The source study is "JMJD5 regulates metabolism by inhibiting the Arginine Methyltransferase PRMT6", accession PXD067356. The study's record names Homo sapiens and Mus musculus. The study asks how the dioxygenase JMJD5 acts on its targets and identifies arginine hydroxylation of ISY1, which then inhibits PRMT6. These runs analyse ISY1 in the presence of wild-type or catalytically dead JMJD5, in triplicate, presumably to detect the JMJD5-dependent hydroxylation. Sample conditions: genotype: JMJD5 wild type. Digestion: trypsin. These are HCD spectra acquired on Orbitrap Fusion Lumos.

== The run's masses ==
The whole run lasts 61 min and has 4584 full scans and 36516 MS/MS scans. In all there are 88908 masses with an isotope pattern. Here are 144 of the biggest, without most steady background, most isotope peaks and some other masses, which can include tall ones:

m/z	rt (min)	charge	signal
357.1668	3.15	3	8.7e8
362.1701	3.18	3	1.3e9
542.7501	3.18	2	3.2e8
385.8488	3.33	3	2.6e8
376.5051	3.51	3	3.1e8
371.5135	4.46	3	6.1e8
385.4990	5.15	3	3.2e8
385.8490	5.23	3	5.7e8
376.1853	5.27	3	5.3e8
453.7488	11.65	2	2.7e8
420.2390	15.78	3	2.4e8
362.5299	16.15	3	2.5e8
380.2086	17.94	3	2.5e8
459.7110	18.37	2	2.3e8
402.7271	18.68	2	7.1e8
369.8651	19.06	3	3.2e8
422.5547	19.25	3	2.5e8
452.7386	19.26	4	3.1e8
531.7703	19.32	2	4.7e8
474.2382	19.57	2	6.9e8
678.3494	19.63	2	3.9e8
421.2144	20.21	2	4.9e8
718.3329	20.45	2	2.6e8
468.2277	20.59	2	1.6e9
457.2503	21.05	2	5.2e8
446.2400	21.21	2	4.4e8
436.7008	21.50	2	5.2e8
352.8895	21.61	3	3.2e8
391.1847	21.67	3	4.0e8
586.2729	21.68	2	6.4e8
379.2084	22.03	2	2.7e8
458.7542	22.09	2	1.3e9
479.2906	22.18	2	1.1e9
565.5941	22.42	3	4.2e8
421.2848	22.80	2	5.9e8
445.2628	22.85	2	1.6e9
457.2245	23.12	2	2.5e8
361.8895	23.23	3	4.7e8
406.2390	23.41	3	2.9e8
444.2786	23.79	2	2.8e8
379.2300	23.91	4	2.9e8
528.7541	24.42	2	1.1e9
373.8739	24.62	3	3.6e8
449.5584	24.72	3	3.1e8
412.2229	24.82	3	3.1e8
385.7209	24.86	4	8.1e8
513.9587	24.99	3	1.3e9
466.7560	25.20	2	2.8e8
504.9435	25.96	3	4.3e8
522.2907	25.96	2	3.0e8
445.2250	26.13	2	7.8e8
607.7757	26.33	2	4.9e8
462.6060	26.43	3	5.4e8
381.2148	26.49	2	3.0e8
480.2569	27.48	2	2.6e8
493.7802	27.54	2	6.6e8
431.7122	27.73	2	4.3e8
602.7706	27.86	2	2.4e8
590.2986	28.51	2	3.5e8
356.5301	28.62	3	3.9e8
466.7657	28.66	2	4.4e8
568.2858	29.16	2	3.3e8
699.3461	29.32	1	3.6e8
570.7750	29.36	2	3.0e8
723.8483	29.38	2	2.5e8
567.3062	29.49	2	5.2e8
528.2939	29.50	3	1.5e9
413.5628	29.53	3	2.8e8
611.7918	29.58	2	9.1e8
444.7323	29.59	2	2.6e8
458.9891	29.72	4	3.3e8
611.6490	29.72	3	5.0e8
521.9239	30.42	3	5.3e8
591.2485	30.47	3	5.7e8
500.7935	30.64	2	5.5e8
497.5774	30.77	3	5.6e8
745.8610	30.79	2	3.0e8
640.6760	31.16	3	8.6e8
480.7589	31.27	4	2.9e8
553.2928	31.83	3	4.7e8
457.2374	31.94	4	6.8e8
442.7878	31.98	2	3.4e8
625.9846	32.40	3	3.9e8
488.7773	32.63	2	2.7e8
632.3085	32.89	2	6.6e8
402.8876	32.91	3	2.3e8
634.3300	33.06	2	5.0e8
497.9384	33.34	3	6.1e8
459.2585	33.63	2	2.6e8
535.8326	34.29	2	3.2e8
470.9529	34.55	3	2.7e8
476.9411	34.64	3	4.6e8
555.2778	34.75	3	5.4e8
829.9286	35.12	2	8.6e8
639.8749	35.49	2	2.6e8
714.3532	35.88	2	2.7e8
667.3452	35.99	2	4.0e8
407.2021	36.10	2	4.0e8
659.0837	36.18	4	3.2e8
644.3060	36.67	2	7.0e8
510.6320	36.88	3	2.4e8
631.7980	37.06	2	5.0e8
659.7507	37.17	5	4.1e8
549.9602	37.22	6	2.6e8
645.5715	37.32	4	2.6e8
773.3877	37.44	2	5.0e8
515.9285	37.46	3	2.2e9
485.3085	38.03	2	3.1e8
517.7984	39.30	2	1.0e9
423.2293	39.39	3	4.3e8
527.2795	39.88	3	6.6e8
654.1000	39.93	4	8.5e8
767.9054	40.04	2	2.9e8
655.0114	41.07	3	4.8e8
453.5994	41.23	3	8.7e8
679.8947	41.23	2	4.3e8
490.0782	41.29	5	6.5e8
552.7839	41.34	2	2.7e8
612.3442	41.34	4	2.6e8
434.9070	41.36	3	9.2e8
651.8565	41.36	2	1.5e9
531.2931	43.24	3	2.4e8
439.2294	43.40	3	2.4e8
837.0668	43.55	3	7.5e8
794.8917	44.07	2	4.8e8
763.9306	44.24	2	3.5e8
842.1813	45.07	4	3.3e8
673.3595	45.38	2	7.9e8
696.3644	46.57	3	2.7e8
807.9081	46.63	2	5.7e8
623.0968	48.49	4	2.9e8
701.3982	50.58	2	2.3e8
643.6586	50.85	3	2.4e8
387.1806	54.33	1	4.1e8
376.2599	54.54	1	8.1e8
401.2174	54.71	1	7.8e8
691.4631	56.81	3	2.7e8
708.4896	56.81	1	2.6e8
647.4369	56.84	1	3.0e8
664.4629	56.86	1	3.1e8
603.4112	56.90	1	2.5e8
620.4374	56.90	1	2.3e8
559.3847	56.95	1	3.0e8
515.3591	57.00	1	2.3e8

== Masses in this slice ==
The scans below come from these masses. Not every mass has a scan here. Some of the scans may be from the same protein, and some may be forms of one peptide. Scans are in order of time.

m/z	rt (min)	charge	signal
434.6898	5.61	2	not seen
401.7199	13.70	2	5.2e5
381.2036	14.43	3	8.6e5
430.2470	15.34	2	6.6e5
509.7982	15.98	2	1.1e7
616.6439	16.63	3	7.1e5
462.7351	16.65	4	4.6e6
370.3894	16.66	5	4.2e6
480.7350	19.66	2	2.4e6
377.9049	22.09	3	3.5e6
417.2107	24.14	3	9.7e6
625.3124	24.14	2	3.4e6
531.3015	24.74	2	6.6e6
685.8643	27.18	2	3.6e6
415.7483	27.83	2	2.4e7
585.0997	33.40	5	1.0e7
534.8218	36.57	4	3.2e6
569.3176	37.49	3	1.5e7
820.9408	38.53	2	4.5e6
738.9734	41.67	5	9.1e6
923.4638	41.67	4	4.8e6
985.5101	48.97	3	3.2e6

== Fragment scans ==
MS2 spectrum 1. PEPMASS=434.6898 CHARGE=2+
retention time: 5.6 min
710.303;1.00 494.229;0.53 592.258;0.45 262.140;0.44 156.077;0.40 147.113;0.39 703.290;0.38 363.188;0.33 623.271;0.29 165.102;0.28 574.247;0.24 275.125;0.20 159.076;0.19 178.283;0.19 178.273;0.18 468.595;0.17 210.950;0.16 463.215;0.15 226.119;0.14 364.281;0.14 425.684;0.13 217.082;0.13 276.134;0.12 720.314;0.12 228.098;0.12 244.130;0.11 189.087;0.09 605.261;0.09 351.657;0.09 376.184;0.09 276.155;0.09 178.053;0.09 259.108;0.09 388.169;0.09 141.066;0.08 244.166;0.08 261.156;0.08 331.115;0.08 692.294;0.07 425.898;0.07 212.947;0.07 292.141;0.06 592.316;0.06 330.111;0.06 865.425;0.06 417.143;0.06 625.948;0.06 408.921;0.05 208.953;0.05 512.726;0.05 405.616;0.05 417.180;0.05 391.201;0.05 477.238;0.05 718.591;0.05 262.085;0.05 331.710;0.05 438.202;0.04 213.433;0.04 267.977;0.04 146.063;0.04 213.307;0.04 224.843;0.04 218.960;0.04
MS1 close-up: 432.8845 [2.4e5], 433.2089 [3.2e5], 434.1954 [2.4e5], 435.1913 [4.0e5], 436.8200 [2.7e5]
Possible identities:
#1 GTSEMSEK 99%
From: DNA mismatch repair protein Mlh1 (MLH1, P40692)
Matched peaks:
mz,ion
147.11,y1+
276.16,y2+
363.19,y3+
494.23,y4+
623.27,y5+
710.30,y6+
159.08,b2+
605.26,y5-H2O+
692.29,y6-H2O+
141.07,b2-H2O+
228.10,b3-H2O+
425.68,prec-H2O++

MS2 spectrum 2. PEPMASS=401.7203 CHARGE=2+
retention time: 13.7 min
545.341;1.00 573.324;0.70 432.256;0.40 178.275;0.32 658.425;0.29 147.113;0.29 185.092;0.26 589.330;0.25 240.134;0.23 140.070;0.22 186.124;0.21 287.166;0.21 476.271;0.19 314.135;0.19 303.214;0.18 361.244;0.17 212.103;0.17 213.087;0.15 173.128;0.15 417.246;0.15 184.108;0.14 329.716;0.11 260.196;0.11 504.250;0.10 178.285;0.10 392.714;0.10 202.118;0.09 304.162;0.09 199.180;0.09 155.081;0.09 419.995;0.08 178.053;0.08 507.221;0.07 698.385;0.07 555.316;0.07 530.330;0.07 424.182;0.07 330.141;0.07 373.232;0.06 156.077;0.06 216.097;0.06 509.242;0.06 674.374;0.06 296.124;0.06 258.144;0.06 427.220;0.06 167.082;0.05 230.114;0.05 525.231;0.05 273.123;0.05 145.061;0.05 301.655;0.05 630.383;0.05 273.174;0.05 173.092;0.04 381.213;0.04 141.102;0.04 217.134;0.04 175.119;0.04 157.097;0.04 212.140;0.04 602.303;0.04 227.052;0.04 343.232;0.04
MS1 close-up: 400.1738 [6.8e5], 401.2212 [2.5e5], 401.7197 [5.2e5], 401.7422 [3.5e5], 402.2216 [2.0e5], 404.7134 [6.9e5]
Possible identities:
#1 QTPDTLK 99%
From: Isoform 2 of Protein TASOR (TASOR, Q9UK61-2) (or a close relative)
Matched peaks:
mz,ion
147.11,y1+
260.20,y2+
361.24,y3+
476.27,y4+
573.32,y5+
287.17,y5++
674.37,y6+
230.11,b2+
343.23,y3-H2O+
555.32,y5-H2O+
212.10,b2-H2O+
213.09,b2-NH3+
424.18,b4-H2O+
525.23,b5-H2O+
202.12,a2+
392.71,prec-H2O++
296.12,int(TPD-H2O)
314.14,int(TPD)
427.22,int(PDTL)

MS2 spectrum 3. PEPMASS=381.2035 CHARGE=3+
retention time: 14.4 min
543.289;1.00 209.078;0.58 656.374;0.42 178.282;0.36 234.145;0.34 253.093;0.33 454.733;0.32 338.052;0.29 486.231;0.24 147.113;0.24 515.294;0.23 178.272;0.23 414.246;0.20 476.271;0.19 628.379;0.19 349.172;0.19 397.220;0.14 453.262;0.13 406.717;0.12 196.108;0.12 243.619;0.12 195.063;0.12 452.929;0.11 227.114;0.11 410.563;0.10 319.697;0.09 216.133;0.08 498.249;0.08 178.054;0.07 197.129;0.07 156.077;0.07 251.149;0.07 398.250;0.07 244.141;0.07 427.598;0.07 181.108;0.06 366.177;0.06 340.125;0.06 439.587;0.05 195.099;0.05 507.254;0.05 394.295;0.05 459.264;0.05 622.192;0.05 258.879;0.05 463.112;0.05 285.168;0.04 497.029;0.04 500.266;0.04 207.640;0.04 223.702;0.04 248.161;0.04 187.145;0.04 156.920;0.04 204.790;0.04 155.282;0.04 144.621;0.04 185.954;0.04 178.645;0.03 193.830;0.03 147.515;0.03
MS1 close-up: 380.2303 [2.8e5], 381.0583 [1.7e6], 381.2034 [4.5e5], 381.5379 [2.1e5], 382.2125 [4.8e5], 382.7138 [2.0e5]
Possible identities:
#1 SRLGEIHDSK 99%
From: Phosphatidylinositol 3-kinase regulatory subunit gamma (PIK3R3, Q92569)
Matched peaks:
mz,ion
147.11,y1+
234.15,y2+
349.17,y3+
486.23,y4+
243.62,y4++
244.14,b2+
414.25,b4+
543.29,b5+
656.37,b6+
397.22,b7++
454.73,b8++
498.25,b9++
216.13,y2-H2O+
227.11,b2-NH3+
515.29,a5+
628.38,a6+
251.15,int(IH)
253.09,int(HD)
340.13,int(HDS)
366.18,int(IHD)

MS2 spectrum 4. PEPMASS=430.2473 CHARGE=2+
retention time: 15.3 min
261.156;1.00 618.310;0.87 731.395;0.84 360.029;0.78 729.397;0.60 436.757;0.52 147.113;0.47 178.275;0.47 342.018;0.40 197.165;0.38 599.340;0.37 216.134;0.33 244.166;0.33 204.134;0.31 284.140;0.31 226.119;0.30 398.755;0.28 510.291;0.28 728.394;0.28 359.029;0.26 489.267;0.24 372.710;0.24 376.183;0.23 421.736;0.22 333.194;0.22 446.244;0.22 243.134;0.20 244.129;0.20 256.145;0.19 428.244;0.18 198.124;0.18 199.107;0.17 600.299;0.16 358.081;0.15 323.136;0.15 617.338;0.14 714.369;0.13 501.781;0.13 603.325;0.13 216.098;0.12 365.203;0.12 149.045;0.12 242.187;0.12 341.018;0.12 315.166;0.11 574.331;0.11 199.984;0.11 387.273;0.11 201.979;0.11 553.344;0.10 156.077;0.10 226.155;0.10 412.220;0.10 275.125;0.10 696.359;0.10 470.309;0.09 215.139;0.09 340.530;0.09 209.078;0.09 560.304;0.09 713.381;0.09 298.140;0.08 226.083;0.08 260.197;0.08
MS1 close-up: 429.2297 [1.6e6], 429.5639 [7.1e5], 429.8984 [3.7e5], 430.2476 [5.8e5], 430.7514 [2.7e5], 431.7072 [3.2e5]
Possible identities:
#1 KIEIDNK 99%
From: Centromere protein C (CENPC, Q03188)
Matched peaks:
mz,ion
147.11,y1+
261.16,y2+
376.18,y3+
489.27,y4+
618.31,y5+
731.40,y6+
242.19,b2+
599.34,b5+
713.38,b6+
244.13,y2-NH3+
600.30,y5-H2O+
714.37,y6-NH3+
696.36,b6-NH3+
421.74,prec-NH3++

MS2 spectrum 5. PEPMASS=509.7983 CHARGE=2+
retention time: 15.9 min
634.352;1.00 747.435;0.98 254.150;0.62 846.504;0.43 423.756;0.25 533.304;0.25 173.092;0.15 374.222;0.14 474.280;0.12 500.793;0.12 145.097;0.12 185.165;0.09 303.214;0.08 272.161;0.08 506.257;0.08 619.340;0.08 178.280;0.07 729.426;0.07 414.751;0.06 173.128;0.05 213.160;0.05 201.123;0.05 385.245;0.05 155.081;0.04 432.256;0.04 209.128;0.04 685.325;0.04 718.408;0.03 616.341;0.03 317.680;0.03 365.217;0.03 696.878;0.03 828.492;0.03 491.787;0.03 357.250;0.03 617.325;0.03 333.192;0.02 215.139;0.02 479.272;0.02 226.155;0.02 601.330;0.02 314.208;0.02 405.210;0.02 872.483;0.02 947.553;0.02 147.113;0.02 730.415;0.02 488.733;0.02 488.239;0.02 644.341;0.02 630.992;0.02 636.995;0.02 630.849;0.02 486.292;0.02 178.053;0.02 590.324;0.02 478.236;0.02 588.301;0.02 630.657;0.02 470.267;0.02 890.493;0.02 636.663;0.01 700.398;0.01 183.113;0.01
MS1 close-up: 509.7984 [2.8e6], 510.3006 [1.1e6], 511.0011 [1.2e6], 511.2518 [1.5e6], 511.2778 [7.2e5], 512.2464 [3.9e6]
Possible identities:
#1 ATVLTTERK 99%
From: Pre-mRNA-processing factor 19 (PRPF19, Q9UMS4)
Matched peaks:
mz,ion
147.11,y1+
303.21,y2+
432.26,y3+
533.30,y4+
634.35,y5+
317.68,y5++
747.44,y6+
374.22,y6++
846.50,y7+
423.76,y7++
947.55,y8+
474.28,y8++
173.09,b2+
272.16,b3+
385.25,b4+
486.29,b5+
872.48,b8+
616.34,y5-H2O+
617.33,y5-NH3+
729.43,y6-H2O+
730.42,y6-NH3+
365.22,y6-H2O++
828.49,y7-H2O+
414.75,y7-H2O++
155.08,b2-H2O+
254.15,b3-H2O+
145.10,a2+
357.25,a4+
500.79,prec-H2O++
173.13,int(TV-CO)
183.11,int(TV-H2O)
185.17,int(VL-CO)
201.12,int(TV)
213.16,int(VL)
215.14,int(LT)
314.21,int(TVL)

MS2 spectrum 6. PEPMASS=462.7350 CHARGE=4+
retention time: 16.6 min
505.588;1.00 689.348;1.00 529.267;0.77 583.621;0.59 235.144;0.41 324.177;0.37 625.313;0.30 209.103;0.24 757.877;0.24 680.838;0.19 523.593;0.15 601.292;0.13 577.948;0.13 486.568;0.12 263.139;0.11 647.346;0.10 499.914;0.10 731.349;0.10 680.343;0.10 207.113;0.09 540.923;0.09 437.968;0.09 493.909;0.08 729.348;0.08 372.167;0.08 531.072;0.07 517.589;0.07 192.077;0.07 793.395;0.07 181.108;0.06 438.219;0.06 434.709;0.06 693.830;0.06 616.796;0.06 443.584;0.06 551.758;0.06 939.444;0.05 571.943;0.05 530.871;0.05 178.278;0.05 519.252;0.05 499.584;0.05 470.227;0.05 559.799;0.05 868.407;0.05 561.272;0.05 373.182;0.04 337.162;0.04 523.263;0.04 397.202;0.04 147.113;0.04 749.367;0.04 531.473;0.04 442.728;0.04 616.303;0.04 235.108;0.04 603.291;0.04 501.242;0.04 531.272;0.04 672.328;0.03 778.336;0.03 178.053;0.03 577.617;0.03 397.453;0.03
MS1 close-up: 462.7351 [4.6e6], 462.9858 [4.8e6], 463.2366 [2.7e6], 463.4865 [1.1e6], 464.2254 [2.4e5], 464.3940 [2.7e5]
Possible identities:
#1 VYAHQMVRTDSREQK 99%
From: DNA mismatch repair protein Mlh1 (MLH1, P40692)
Matched peaks:
mz,ion
147.11,y1+
647.35,y5+
324.18,y5++
559.80,y9++
625.31,y10++
689.35,y11++
757.88,y12++
505.59,y12+++
793.40,y13++
529.27,y13+++
397.20,y13++++
583.62,y14+++
437.97,y14++++
263.14,b2+
601.29,b10++
680.34,y11-H2O++
680.84,y11-NH3++
749.37,y12-NH3++
235.14,a2+
181.11,int(AH-CO)
207.11,int(YA-CO)
209.10,int(AH)
235.11,int(YA)
337.16,int(AHQ)
372.17,int(YAH)
373.18,int(RTD)
501.24,int(SREQ)
397.45,y13++++ 13C
438.22,y14++++ 13C

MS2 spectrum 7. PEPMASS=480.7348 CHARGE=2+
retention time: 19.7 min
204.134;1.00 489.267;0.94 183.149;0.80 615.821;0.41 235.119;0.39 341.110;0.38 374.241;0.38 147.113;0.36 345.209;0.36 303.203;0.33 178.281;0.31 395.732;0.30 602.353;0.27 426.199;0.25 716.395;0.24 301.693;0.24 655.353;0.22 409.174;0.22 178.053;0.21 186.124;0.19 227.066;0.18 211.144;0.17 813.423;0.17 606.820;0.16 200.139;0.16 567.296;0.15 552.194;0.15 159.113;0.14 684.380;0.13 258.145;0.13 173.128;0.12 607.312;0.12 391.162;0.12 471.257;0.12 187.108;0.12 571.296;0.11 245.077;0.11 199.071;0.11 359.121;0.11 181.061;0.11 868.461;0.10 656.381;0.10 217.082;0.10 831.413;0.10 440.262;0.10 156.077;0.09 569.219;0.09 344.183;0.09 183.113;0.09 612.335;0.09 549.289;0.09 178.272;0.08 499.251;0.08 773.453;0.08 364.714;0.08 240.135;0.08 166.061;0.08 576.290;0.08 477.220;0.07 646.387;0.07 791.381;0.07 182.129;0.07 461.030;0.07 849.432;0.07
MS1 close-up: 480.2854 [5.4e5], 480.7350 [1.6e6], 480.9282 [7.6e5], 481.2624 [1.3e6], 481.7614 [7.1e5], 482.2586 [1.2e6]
Possible identities:
#1 EDNIDAVGK 99%
From: Phosphatidylinositol 3-kinase regulatory subunit gamma (PIK3R3, Q92569)
Matched peaks:
mz,ion
147.11,y1+
204.13,y2+
303.20,y3+
374.24,y4+
489.27,y5+
602.35,y6+
716.40,y7+
245.08,b2+
359.12,b3+
186.12,y2-H2O+
187.11,y2-NH3+
471.26,y5-H2O+
227.07,b2-H2O+
341.11,b3-H2O+
569.22,b5-H2O+
217.08,a2+

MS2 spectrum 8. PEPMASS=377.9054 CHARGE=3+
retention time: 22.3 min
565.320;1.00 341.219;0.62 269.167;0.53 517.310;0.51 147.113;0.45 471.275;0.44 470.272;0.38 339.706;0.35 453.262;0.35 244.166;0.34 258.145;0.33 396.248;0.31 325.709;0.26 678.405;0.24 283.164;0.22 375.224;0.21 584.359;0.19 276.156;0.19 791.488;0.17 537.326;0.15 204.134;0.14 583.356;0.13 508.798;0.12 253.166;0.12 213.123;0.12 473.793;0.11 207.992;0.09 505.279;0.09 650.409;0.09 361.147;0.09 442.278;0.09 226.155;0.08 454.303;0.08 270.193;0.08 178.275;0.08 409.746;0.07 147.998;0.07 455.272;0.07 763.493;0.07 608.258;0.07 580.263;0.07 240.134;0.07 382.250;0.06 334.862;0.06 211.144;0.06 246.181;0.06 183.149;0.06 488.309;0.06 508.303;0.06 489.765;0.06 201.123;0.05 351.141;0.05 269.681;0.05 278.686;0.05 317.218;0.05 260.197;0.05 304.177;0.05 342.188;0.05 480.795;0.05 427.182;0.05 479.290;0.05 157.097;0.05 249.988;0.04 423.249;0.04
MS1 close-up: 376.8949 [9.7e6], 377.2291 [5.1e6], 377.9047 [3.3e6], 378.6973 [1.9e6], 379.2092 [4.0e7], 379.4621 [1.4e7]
Possible identities:
#1 ALRSHILPPK 98%
From: DNA mismatch repair protein Mlh1 (MLH1, P40692)
Matched peaks:
mz,ion
147.11,y1+
244.17,y2+
341.22,y3+
454.30,y4+
565.32,b5+
283.16,b5++
678.41,b6+
339.71,b6++
791.49,b7+
396.25,b7++
226.16,y2-H2O+
537.33,a5+
650.41,a6+
763.49,a7+

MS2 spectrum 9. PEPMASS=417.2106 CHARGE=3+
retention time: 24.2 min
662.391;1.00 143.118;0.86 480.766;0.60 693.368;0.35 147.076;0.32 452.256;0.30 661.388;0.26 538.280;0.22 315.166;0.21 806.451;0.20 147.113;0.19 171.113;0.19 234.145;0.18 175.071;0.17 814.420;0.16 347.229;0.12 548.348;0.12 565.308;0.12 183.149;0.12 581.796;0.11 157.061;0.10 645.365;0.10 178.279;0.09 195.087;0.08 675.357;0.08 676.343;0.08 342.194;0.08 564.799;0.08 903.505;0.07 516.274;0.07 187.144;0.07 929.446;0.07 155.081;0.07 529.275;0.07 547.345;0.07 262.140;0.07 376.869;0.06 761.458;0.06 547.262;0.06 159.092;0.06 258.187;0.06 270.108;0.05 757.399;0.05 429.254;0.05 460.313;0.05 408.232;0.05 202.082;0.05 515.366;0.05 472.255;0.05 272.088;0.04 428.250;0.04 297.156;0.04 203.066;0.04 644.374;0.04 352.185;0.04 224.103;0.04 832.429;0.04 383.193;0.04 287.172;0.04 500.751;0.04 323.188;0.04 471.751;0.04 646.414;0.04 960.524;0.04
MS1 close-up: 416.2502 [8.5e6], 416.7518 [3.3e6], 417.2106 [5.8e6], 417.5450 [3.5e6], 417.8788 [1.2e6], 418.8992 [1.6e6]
Possible identities:
#1 SSDGPIQRFDK 99%
From: Mediator of RNA polymerase II transcription subunit 29 (MED29, Q9NX70)
Matched peaks:
mz,ion
147.11,y1+
262.14,y2+
565.31,y4+
693.37,y5+
806.45,y6+
903.51,y7+
452.26,y7++
960.52,y8+
480.77,y8++
538.28,y9++
581.80,y10++
175.07,b2+
675.36,y5-H2O+
676.34,y5-NH3+
472.26,y8-NH3++
529.28,y9-H2O++
157.06,b2-H2O+
272.09,b3-H2O+
147.08,a2+
270.11,int(DGP)
383.19,int(DGPI)
547.26,int(QRFD)
757.40,int(PIQRFD)

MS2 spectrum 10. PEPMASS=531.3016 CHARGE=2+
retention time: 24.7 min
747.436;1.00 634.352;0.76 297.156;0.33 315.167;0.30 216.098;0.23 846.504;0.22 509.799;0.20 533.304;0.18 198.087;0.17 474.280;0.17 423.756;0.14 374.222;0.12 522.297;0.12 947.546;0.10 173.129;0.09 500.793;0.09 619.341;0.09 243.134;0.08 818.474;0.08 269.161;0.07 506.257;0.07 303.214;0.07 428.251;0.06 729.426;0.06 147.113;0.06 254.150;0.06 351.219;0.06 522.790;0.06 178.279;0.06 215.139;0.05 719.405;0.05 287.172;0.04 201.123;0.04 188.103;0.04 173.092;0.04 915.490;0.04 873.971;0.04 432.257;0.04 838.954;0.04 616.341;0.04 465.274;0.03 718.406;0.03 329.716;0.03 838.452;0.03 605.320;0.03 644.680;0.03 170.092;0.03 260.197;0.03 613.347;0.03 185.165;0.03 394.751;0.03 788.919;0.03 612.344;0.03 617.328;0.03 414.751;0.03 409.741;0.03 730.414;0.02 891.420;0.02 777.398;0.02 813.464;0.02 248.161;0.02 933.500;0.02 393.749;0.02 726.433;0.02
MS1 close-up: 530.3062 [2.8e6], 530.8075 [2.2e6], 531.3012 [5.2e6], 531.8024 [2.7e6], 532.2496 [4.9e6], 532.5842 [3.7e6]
Compared with scan 5, this peptide measures about 43.01 Da heavier. Recurring here: scan 5's y4+, y5+, y6+, y6++, y7+, y7++, y8+ and y8++. Moved by the same mass: that scan's b2+ to 216.10, b3+ to 315.17, b4+ to 428.25, b8+ to 915.49.
Possible identities:
#1 [+43.0058]-ATVLTTERK 90%
From: Pre-mRNA-processing factor 19 (PRPF19, Q9UMS4)
Matched peaks:
mz,ion
147.11,y1+
303.21,y2+
432.26,y3+
533.30,y4+
634.35,y5+
747.44,y6+
374.22,y6++
846.50,y7+
423.76,y7++
947.55,y8+
474.28,y8++
216.10,b2+
315.17,b3+
428.25,b4+
915.49,b8+
616.34,y5-H2O+
617.33,y5-NH3+
729.43,y6-H2O+
730.41,y6-NH3+
414.75,y7-H2O++
465.27,y8-H2O++
198.09,b2-H2O+
297.16,b3-H2O+
188.10,a2+
287.17,a3+
522.30,prec-H2O++
522.79,prec-NH3++
173.13,int(TV-CO)
201.12,int(TV)
215.14,int(LT)

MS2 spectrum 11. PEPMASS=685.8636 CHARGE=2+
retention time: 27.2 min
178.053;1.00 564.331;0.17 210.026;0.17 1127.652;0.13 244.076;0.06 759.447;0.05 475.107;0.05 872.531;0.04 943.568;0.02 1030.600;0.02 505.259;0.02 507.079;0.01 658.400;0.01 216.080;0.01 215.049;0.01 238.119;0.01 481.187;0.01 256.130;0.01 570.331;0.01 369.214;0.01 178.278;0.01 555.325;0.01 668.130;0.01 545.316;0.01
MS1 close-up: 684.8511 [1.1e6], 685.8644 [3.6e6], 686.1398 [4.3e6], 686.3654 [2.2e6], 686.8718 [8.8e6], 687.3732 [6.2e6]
Possible identities: unidentified

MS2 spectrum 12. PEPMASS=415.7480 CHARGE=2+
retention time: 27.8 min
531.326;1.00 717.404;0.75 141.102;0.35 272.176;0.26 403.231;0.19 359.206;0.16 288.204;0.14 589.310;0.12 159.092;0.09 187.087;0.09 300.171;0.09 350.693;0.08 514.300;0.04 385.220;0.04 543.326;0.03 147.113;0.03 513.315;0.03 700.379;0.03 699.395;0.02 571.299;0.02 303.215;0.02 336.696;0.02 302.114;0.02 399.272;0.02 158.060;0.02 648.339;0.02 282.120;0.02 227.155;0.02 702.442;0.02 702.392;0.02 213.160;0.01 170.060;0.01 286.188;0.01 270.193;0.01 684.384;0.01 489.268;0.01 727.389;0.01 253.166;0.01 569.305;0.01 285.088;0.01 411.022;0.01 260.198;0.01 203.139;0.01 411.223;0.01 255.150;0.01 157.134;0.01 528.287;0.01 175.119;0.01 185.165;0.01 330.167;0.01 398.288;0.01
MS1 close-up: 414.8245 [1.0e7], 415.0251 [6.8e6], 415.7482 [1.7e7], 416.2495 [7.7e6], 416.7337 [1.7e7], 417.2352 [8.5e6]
Possible identities: not identified

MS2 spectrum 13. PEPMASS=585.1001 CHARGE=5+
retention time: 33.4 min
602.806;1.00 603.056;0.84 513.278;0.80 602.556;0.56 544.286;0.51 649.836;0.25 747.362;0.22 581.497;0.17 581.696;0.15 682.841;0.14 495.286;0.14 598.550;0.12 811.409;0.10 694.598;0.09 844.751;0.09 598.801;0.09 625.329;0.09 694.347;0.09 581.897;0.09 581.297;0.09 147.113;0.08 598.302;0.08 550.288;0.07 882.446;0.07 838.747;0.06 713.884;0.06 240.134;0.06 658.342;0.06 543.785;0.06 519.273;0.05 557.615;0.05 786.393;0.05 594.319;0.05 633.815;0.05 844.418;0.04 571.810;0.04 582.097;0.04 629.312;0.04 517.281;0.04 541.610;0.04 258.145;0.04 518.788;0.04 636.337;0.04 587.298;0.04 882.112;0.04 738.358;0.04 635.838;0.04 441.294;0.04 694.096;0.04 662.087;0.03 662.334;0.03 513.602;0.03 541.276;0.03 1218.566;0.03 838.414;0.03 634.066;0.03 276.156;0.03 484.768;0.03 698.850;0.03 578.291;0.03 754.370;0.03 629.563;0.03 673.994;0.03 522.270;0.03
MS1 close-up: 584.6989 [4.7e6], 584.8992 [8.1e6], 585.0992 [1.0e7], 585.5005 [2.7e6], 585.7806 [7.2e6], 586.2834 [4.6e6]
Possible identities: no reliable match

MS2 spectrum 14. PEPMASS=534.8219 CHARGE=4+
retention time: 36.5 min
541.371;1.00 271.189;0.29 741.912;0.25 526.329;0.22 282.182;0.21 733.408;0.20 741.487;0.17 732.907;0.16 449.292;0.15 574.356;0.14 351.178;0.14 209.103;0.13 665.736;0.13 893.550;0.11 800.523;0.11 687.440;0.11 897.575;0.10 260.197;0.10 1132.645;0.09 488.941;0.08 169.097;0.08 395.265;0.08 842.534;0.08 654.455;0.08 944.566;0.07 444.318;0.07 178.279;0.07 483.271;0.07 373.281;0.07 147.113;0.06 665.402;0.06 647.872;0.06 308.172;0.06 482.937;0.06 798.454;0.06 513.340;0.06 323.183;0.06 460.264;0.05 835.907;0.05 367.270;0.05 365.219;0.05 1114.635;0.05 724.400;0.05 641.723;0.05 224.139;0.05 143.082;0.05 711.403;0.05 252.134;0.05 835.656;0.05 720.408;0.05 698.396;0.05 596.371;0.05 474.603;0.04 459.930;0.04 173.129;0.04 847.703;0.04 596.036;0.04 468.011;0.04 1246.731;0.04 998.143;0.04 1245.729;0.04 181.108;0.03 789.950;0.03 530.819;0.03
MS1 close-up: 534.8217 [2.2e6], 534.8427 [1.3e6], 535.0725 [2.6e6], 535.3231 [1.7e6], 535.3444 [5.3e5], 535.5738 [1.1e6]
Possible identities:
#1 [+43.0058]-VAHPIRPKPPSATSIPAILK 85%
#2 something unlisted 15%
From: Pre-mRNA-processing factor 19 (PRPF19, Q9UMS4)
Matched peaks:
mz,ion
147.11,y1+
260.20,y2+
373.28,y3+
444.32,y4+
541.37,y5+
271.19,y5++
654.46,y6+
741.49,y7+
842.53,y8+
893.55,y17++
596.04,y17+++
641.72,y18+++
665.40,y19+++
143.08,b1+
351.18,b3+
647.87,b12++
698.40,b13++
741.91,b14++
798.45,b15++
732.91,b14-H2O++
323.18,a3+
169.10,int(PA)
181.11,int(AH-CO)
209.10,int(AH)
282.18,int(IPA)
395.27,int(IPAI)
596.37,y17+++ 13C
665.74,y19+++ 13C
733.41,b14-H2O++ 13C

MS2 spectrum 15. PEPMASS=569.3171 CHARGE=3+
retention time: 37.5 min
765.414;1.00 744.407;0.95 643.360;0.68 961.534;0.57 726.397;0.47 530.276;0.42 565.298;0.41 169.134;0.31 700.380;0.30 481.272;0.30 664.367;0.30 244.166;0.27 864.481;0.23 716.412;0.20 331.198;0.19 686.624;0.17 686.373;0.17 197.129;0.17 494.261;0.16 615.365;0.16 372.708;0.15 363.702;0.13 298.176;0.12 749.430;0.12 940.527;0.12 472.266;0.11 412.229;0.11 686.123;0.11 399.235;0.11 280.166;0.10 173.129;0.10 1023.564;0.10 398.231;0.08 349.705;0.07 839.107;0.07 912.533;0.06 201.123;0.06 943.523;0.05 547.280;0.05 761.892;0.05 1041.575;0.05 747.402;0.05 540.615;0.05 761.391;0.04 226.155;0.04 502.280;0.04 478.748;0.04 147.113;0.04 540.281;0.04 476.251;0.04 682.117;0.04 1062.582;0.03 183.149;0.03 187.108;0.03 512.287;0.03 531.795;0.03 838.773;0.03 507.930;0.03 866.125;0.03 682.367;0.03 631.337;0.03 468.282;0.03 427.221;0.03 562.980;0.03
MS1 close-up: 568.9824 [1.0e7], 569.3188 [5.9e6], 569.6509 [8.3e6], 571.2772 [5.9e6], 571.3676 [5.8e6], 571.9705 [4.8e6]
Possible identities: unassigned
Several fragments fit a peptide of similar m/z: REIMLTPVTVAYSPK/3 at m/z 568.98, with y1+ 147.11, y2+ 244.17, y3+ 331.20, b3+ 399.24, y4+ 494.26, b4+ 530.28, y5+ 565.30, b5+ 643.36, y6+ 664.37, b6+ 744.41, y7+ 765.41, y8+ 864.48, b8+ 940.53, y9+ 961.53, b9+ 1041.58, y10+ 1062.58

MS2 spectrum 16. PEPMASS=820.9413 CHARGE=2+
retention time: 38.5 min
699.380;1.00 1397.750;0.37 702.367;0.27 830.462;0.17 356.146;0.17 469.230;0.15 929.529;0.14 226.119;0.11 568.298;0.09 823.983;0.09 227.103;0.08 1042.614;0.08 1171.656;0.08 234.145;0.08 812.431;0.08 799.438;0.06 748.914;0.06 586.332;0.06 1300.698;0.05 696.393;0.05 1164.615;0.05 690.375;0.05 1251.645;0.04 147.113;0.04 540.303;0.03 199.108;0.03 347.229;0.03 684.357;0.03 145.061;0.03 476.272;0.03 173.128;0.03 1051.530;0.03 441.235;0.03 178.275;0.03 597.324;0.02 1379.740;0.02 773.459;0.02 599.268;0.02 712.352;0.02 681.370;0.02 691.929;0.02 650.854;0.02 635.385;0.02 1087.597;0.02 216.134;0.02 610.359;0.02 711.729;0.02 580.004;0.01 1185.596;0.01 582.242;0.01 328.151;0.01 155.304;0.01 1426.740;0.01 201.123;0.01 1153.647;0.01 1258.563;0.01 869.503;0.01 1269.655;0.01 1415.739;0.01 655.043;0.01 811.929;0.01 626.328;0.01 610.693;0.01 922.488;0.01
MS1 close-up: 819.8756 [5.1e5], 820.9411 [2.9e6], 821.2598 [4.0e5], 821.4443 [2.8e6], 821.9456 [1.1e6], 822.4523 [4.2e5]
Possible identities:
#1 [+43.0058]-TVPEELVKPEELSK 85%
#2 something unlisted 15%
From: Pre-mRNA-processing factor 19 (PRPF19, Q9UMS4)
Matched peaks:
mz,ion
147.11,y1+
234.15,y2+
347.23,y3+
476.27,y4+
702.37,y6+
830.46,y7+
929.53,y8+
1042.61,y9+
1171.66,y10+
586.33,y10++
1300.70,y11+
650.85,y11++
1397.75,y12+
699.38,y12++
748.91,y13++
145.06,b1+
599.27,b5+
712.35,b6+
684.36,y6-H2O+
1153.65,y10-H2O+
1379.74,y12-H2O+
690.38,y12-H2O++
226.12,b2-H2O+
922.49,b8-NH3+
216.13,a2+
811.93,prec-H2O++
812.43,prec-NH3++
173.13,int(LS-CO)
199.11,int(PE-CO)
201.12,int(LS)
227.10,int(PE)
356.15,int(PEE)
469.23,int(PEEL)
568.30,int(PEELV)
696.39,int(PEELVK)

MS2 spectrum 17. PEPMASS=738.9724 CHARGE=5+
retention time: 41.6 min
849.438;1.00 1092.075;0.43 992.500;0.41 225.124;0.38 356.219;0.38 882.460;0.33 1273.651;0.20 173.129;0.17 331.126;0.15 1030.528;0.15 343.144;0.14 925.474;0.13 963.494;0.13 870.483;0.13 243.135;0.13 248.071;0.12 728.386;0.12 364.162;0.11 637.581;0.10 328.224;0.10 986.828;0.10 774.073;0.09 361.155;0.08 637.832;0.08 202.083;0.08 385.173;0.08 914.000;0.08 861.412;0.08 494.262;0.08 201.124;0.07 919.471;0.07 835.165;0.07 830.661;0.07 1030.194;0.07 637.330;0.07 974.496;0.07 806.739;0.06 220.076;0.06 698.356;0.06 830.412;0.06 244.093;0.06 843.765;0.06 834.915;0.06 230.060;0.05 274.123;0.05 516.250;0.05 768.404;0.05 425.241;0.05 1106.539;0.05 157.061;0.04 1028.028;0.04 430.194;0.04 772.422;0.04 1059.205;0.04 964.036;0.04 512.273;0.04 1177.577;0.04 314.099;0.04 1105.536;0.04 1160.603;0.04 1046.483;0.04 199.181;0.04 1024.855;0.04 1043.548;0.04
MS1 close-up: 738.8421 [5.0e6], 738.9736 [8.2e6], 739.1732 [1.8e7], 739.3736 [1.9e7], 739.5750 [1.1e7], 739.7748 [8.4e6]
Possible identities:
#1 [+42.0106]-SLIC[+57.0215]SISNEVPEHPC[+57.0215]VSPVSNHVYERRLIEK 99%
From: Pre-mRNA-processing factor 19 (PRPF19, Q9UMS4)
Matched peaks:
mz,ion
772.42,y12++
870.48,y14++
914.00,y15++
1043.55,y17++
1092.08,y18++
728.39,y18+++
1160.60,y19++
774.07,y19+++
1273.65,y21++
849.44,y21+++
882.46,y22+++
925.47,y23+++
963.49,y24+++
992.50,y25+++
1030.19,y26+++
1059.21,y27+++
243.14,b2+
356.22,b3+
516.25,b4+
1046.48,b9+
225.12,b2-H2O+
698.36,b6-H2O+
328.22,a3+
173.13,int(SI-CO)
201.12,int(SI)
202.08,int(SN)
220.08,int(C[+57.0215]S-CO)
230.06,int(C[+57.0215]S-H2O)
244.09,int(NE)
248.07,int(C[+57.0215]S)
274.12,int(IC[+57.0215])
331.13,int(SNE)
343.14,int(IC[+57.0215]S-H2O)
361.16,int(IC[+57.0215]S)
364.16,int(PEH)
430.19,int(SNEV)
1030.53,y26+++ 13C

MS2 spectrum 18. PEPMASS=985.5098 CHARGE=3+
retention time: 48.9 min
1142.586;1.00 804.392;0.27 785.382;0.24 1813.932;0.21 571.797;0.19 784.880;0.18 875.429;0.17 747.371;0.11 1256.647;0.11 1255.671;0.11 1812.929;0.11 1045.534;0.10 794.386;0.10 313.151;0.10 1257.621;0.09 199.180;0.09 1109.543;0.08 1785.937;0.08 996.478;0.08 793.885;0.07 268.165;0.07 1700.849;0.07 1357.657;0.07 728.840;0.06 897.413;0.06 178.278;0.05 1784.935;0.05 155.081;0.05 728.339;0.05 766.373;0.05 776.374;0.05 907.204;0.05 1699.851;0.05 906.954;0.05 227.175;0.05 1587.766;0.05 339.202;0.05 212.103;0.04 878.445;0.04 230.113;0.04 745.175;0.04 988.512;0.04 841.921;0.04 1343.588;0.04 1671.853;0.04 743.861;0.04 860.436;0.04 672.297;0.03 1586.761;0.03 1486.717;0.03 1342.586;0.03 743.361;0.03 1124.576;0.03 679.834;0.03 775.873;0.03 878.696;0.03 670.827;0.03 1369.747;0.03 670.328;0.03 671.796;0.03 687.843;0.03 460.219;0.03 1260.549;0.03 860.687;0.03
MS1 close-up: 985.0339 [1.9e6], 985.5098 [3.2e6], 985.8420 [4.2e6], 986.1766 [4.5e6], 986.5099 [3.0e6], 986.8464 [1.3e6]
Possible identities:
#1 LLGSNSSRMYFTQTLLPGLAGPSGEMVK 90%
From: DNA mismatch repair protein Mlh1 (MLH1, P40692)
Matched peaks:
mz,ion
747.37,y7+
804.39,y8+
875.43,y9+
988.51,y10+
1045.53,y11+
1142.59,y12+
571.80,y12++
1255.67,y13+
227.18,b2+
1109.54,b10+
1357.66,b12+
743.36,b13++
1586.76,b14+
793.89,b14++
1699.85,b15+
1812.93,b16+
1124.58,y12-H2O+
670.33,b12-H2O++
784.88,b14-H2O++
841.92,b15-NH3++
199.18,a2+
1671.85,a15+
1784.94,a16+
155.08,int(PG)
212.10,int(TQ-H2O)
230.11,int(TQ)
268.17,int(LPG)
313.15,int(AGPS)
339.20,int(PGLA)
670.83,b12-H2O++ 13C
743.86,b13++ 13C
785.38,b14-H2O++ 13C
794.39,b14++ 13C
1587.77,b14+ 13C
1700.85,b15+ 13C
1785.94,a16+ 13C
1813.93,b16+ 13C

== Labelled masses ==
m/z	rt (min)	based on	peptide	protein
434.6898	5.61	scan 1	GTSEMSEK	MLH1
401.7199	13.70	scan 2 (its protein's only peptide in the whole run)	QTPDTLK	TASOR (or a close relative) (rests on one peptide)
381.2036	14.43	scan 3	SRLGEIHDSK	PIK3R3
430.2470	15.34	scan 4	KIEIDNK	CENPC
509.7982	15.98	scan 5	ATVLTTERK	PRPF19
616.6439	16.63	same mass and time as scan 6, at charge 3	VYAHQMVRTDSREQK	MLH1
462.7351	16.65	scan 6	VYAHQMVRTDSREQK	MLH1
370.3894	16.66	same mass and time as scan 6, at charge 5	VYAHQMVRTDSREQK	MLH1
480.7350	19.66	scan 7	EDNIDAVGK	PIK3R3
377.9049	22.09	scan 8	ALRSHILPPK	MLH1
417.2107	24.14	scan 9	SSDGPIQRFDK	MED29
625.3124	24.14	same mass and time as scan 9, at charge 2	SSDGPIQRFDK	MED29
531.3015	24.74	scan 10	[+43.0058]-ATVLTTERK	PRPF19
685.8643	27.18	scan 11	not assigned	-
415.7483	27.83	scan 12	not assigned	-
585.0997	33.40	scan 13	not assigned	-
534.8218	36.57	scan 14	[+43.0058]-VAHPIRPKPPSATSIPAILK	PRPF19
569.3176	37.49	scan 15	not assigned	-
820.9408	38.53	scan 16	[+43.0058]-TVPEELVKPEELSK	PRPF19
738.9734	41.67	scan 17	[+42.0106]-SLIC[+57.0215]SISNEVPEHPC[+57.0215]VSPVSNHVYERRLIEK	PRPF19
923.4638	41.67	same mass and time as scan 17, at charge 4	[+42.0106]-SLIC[+57.0215]SISNEVPEHPC[+57.0215]VSPVSNHVYERRLIEK	PRPF19
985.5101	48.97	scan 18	LLGSNSSRMYFTQTLLPGLAGPSGEMVK	MLH1

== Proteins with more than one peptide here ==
- Scans 1, 6, 8 and 18: 4 peptides of DNA mismatch repair protein Mlh1 (MLH1, P40692). These scans cover residues 334-361, 378-392, 454-461 and 723-732 of its 756 residues.
- Scans 3 and 7: 2 peptides of Phosphatidylinositol 3-kinase regulatory subunit gamma (PIK3R3, Q92569). These scans cover residues 171-179 and 265-274 of its 461 residues.
- Scans 5, 10, 14, 16 and 17: 4 peptides of Pre-mRNA-processing factor 19 (PRPF19, Q9UMS4). These scans cover residues 2-32, 57-76, 180-188 and 193-206 of its 504 residues.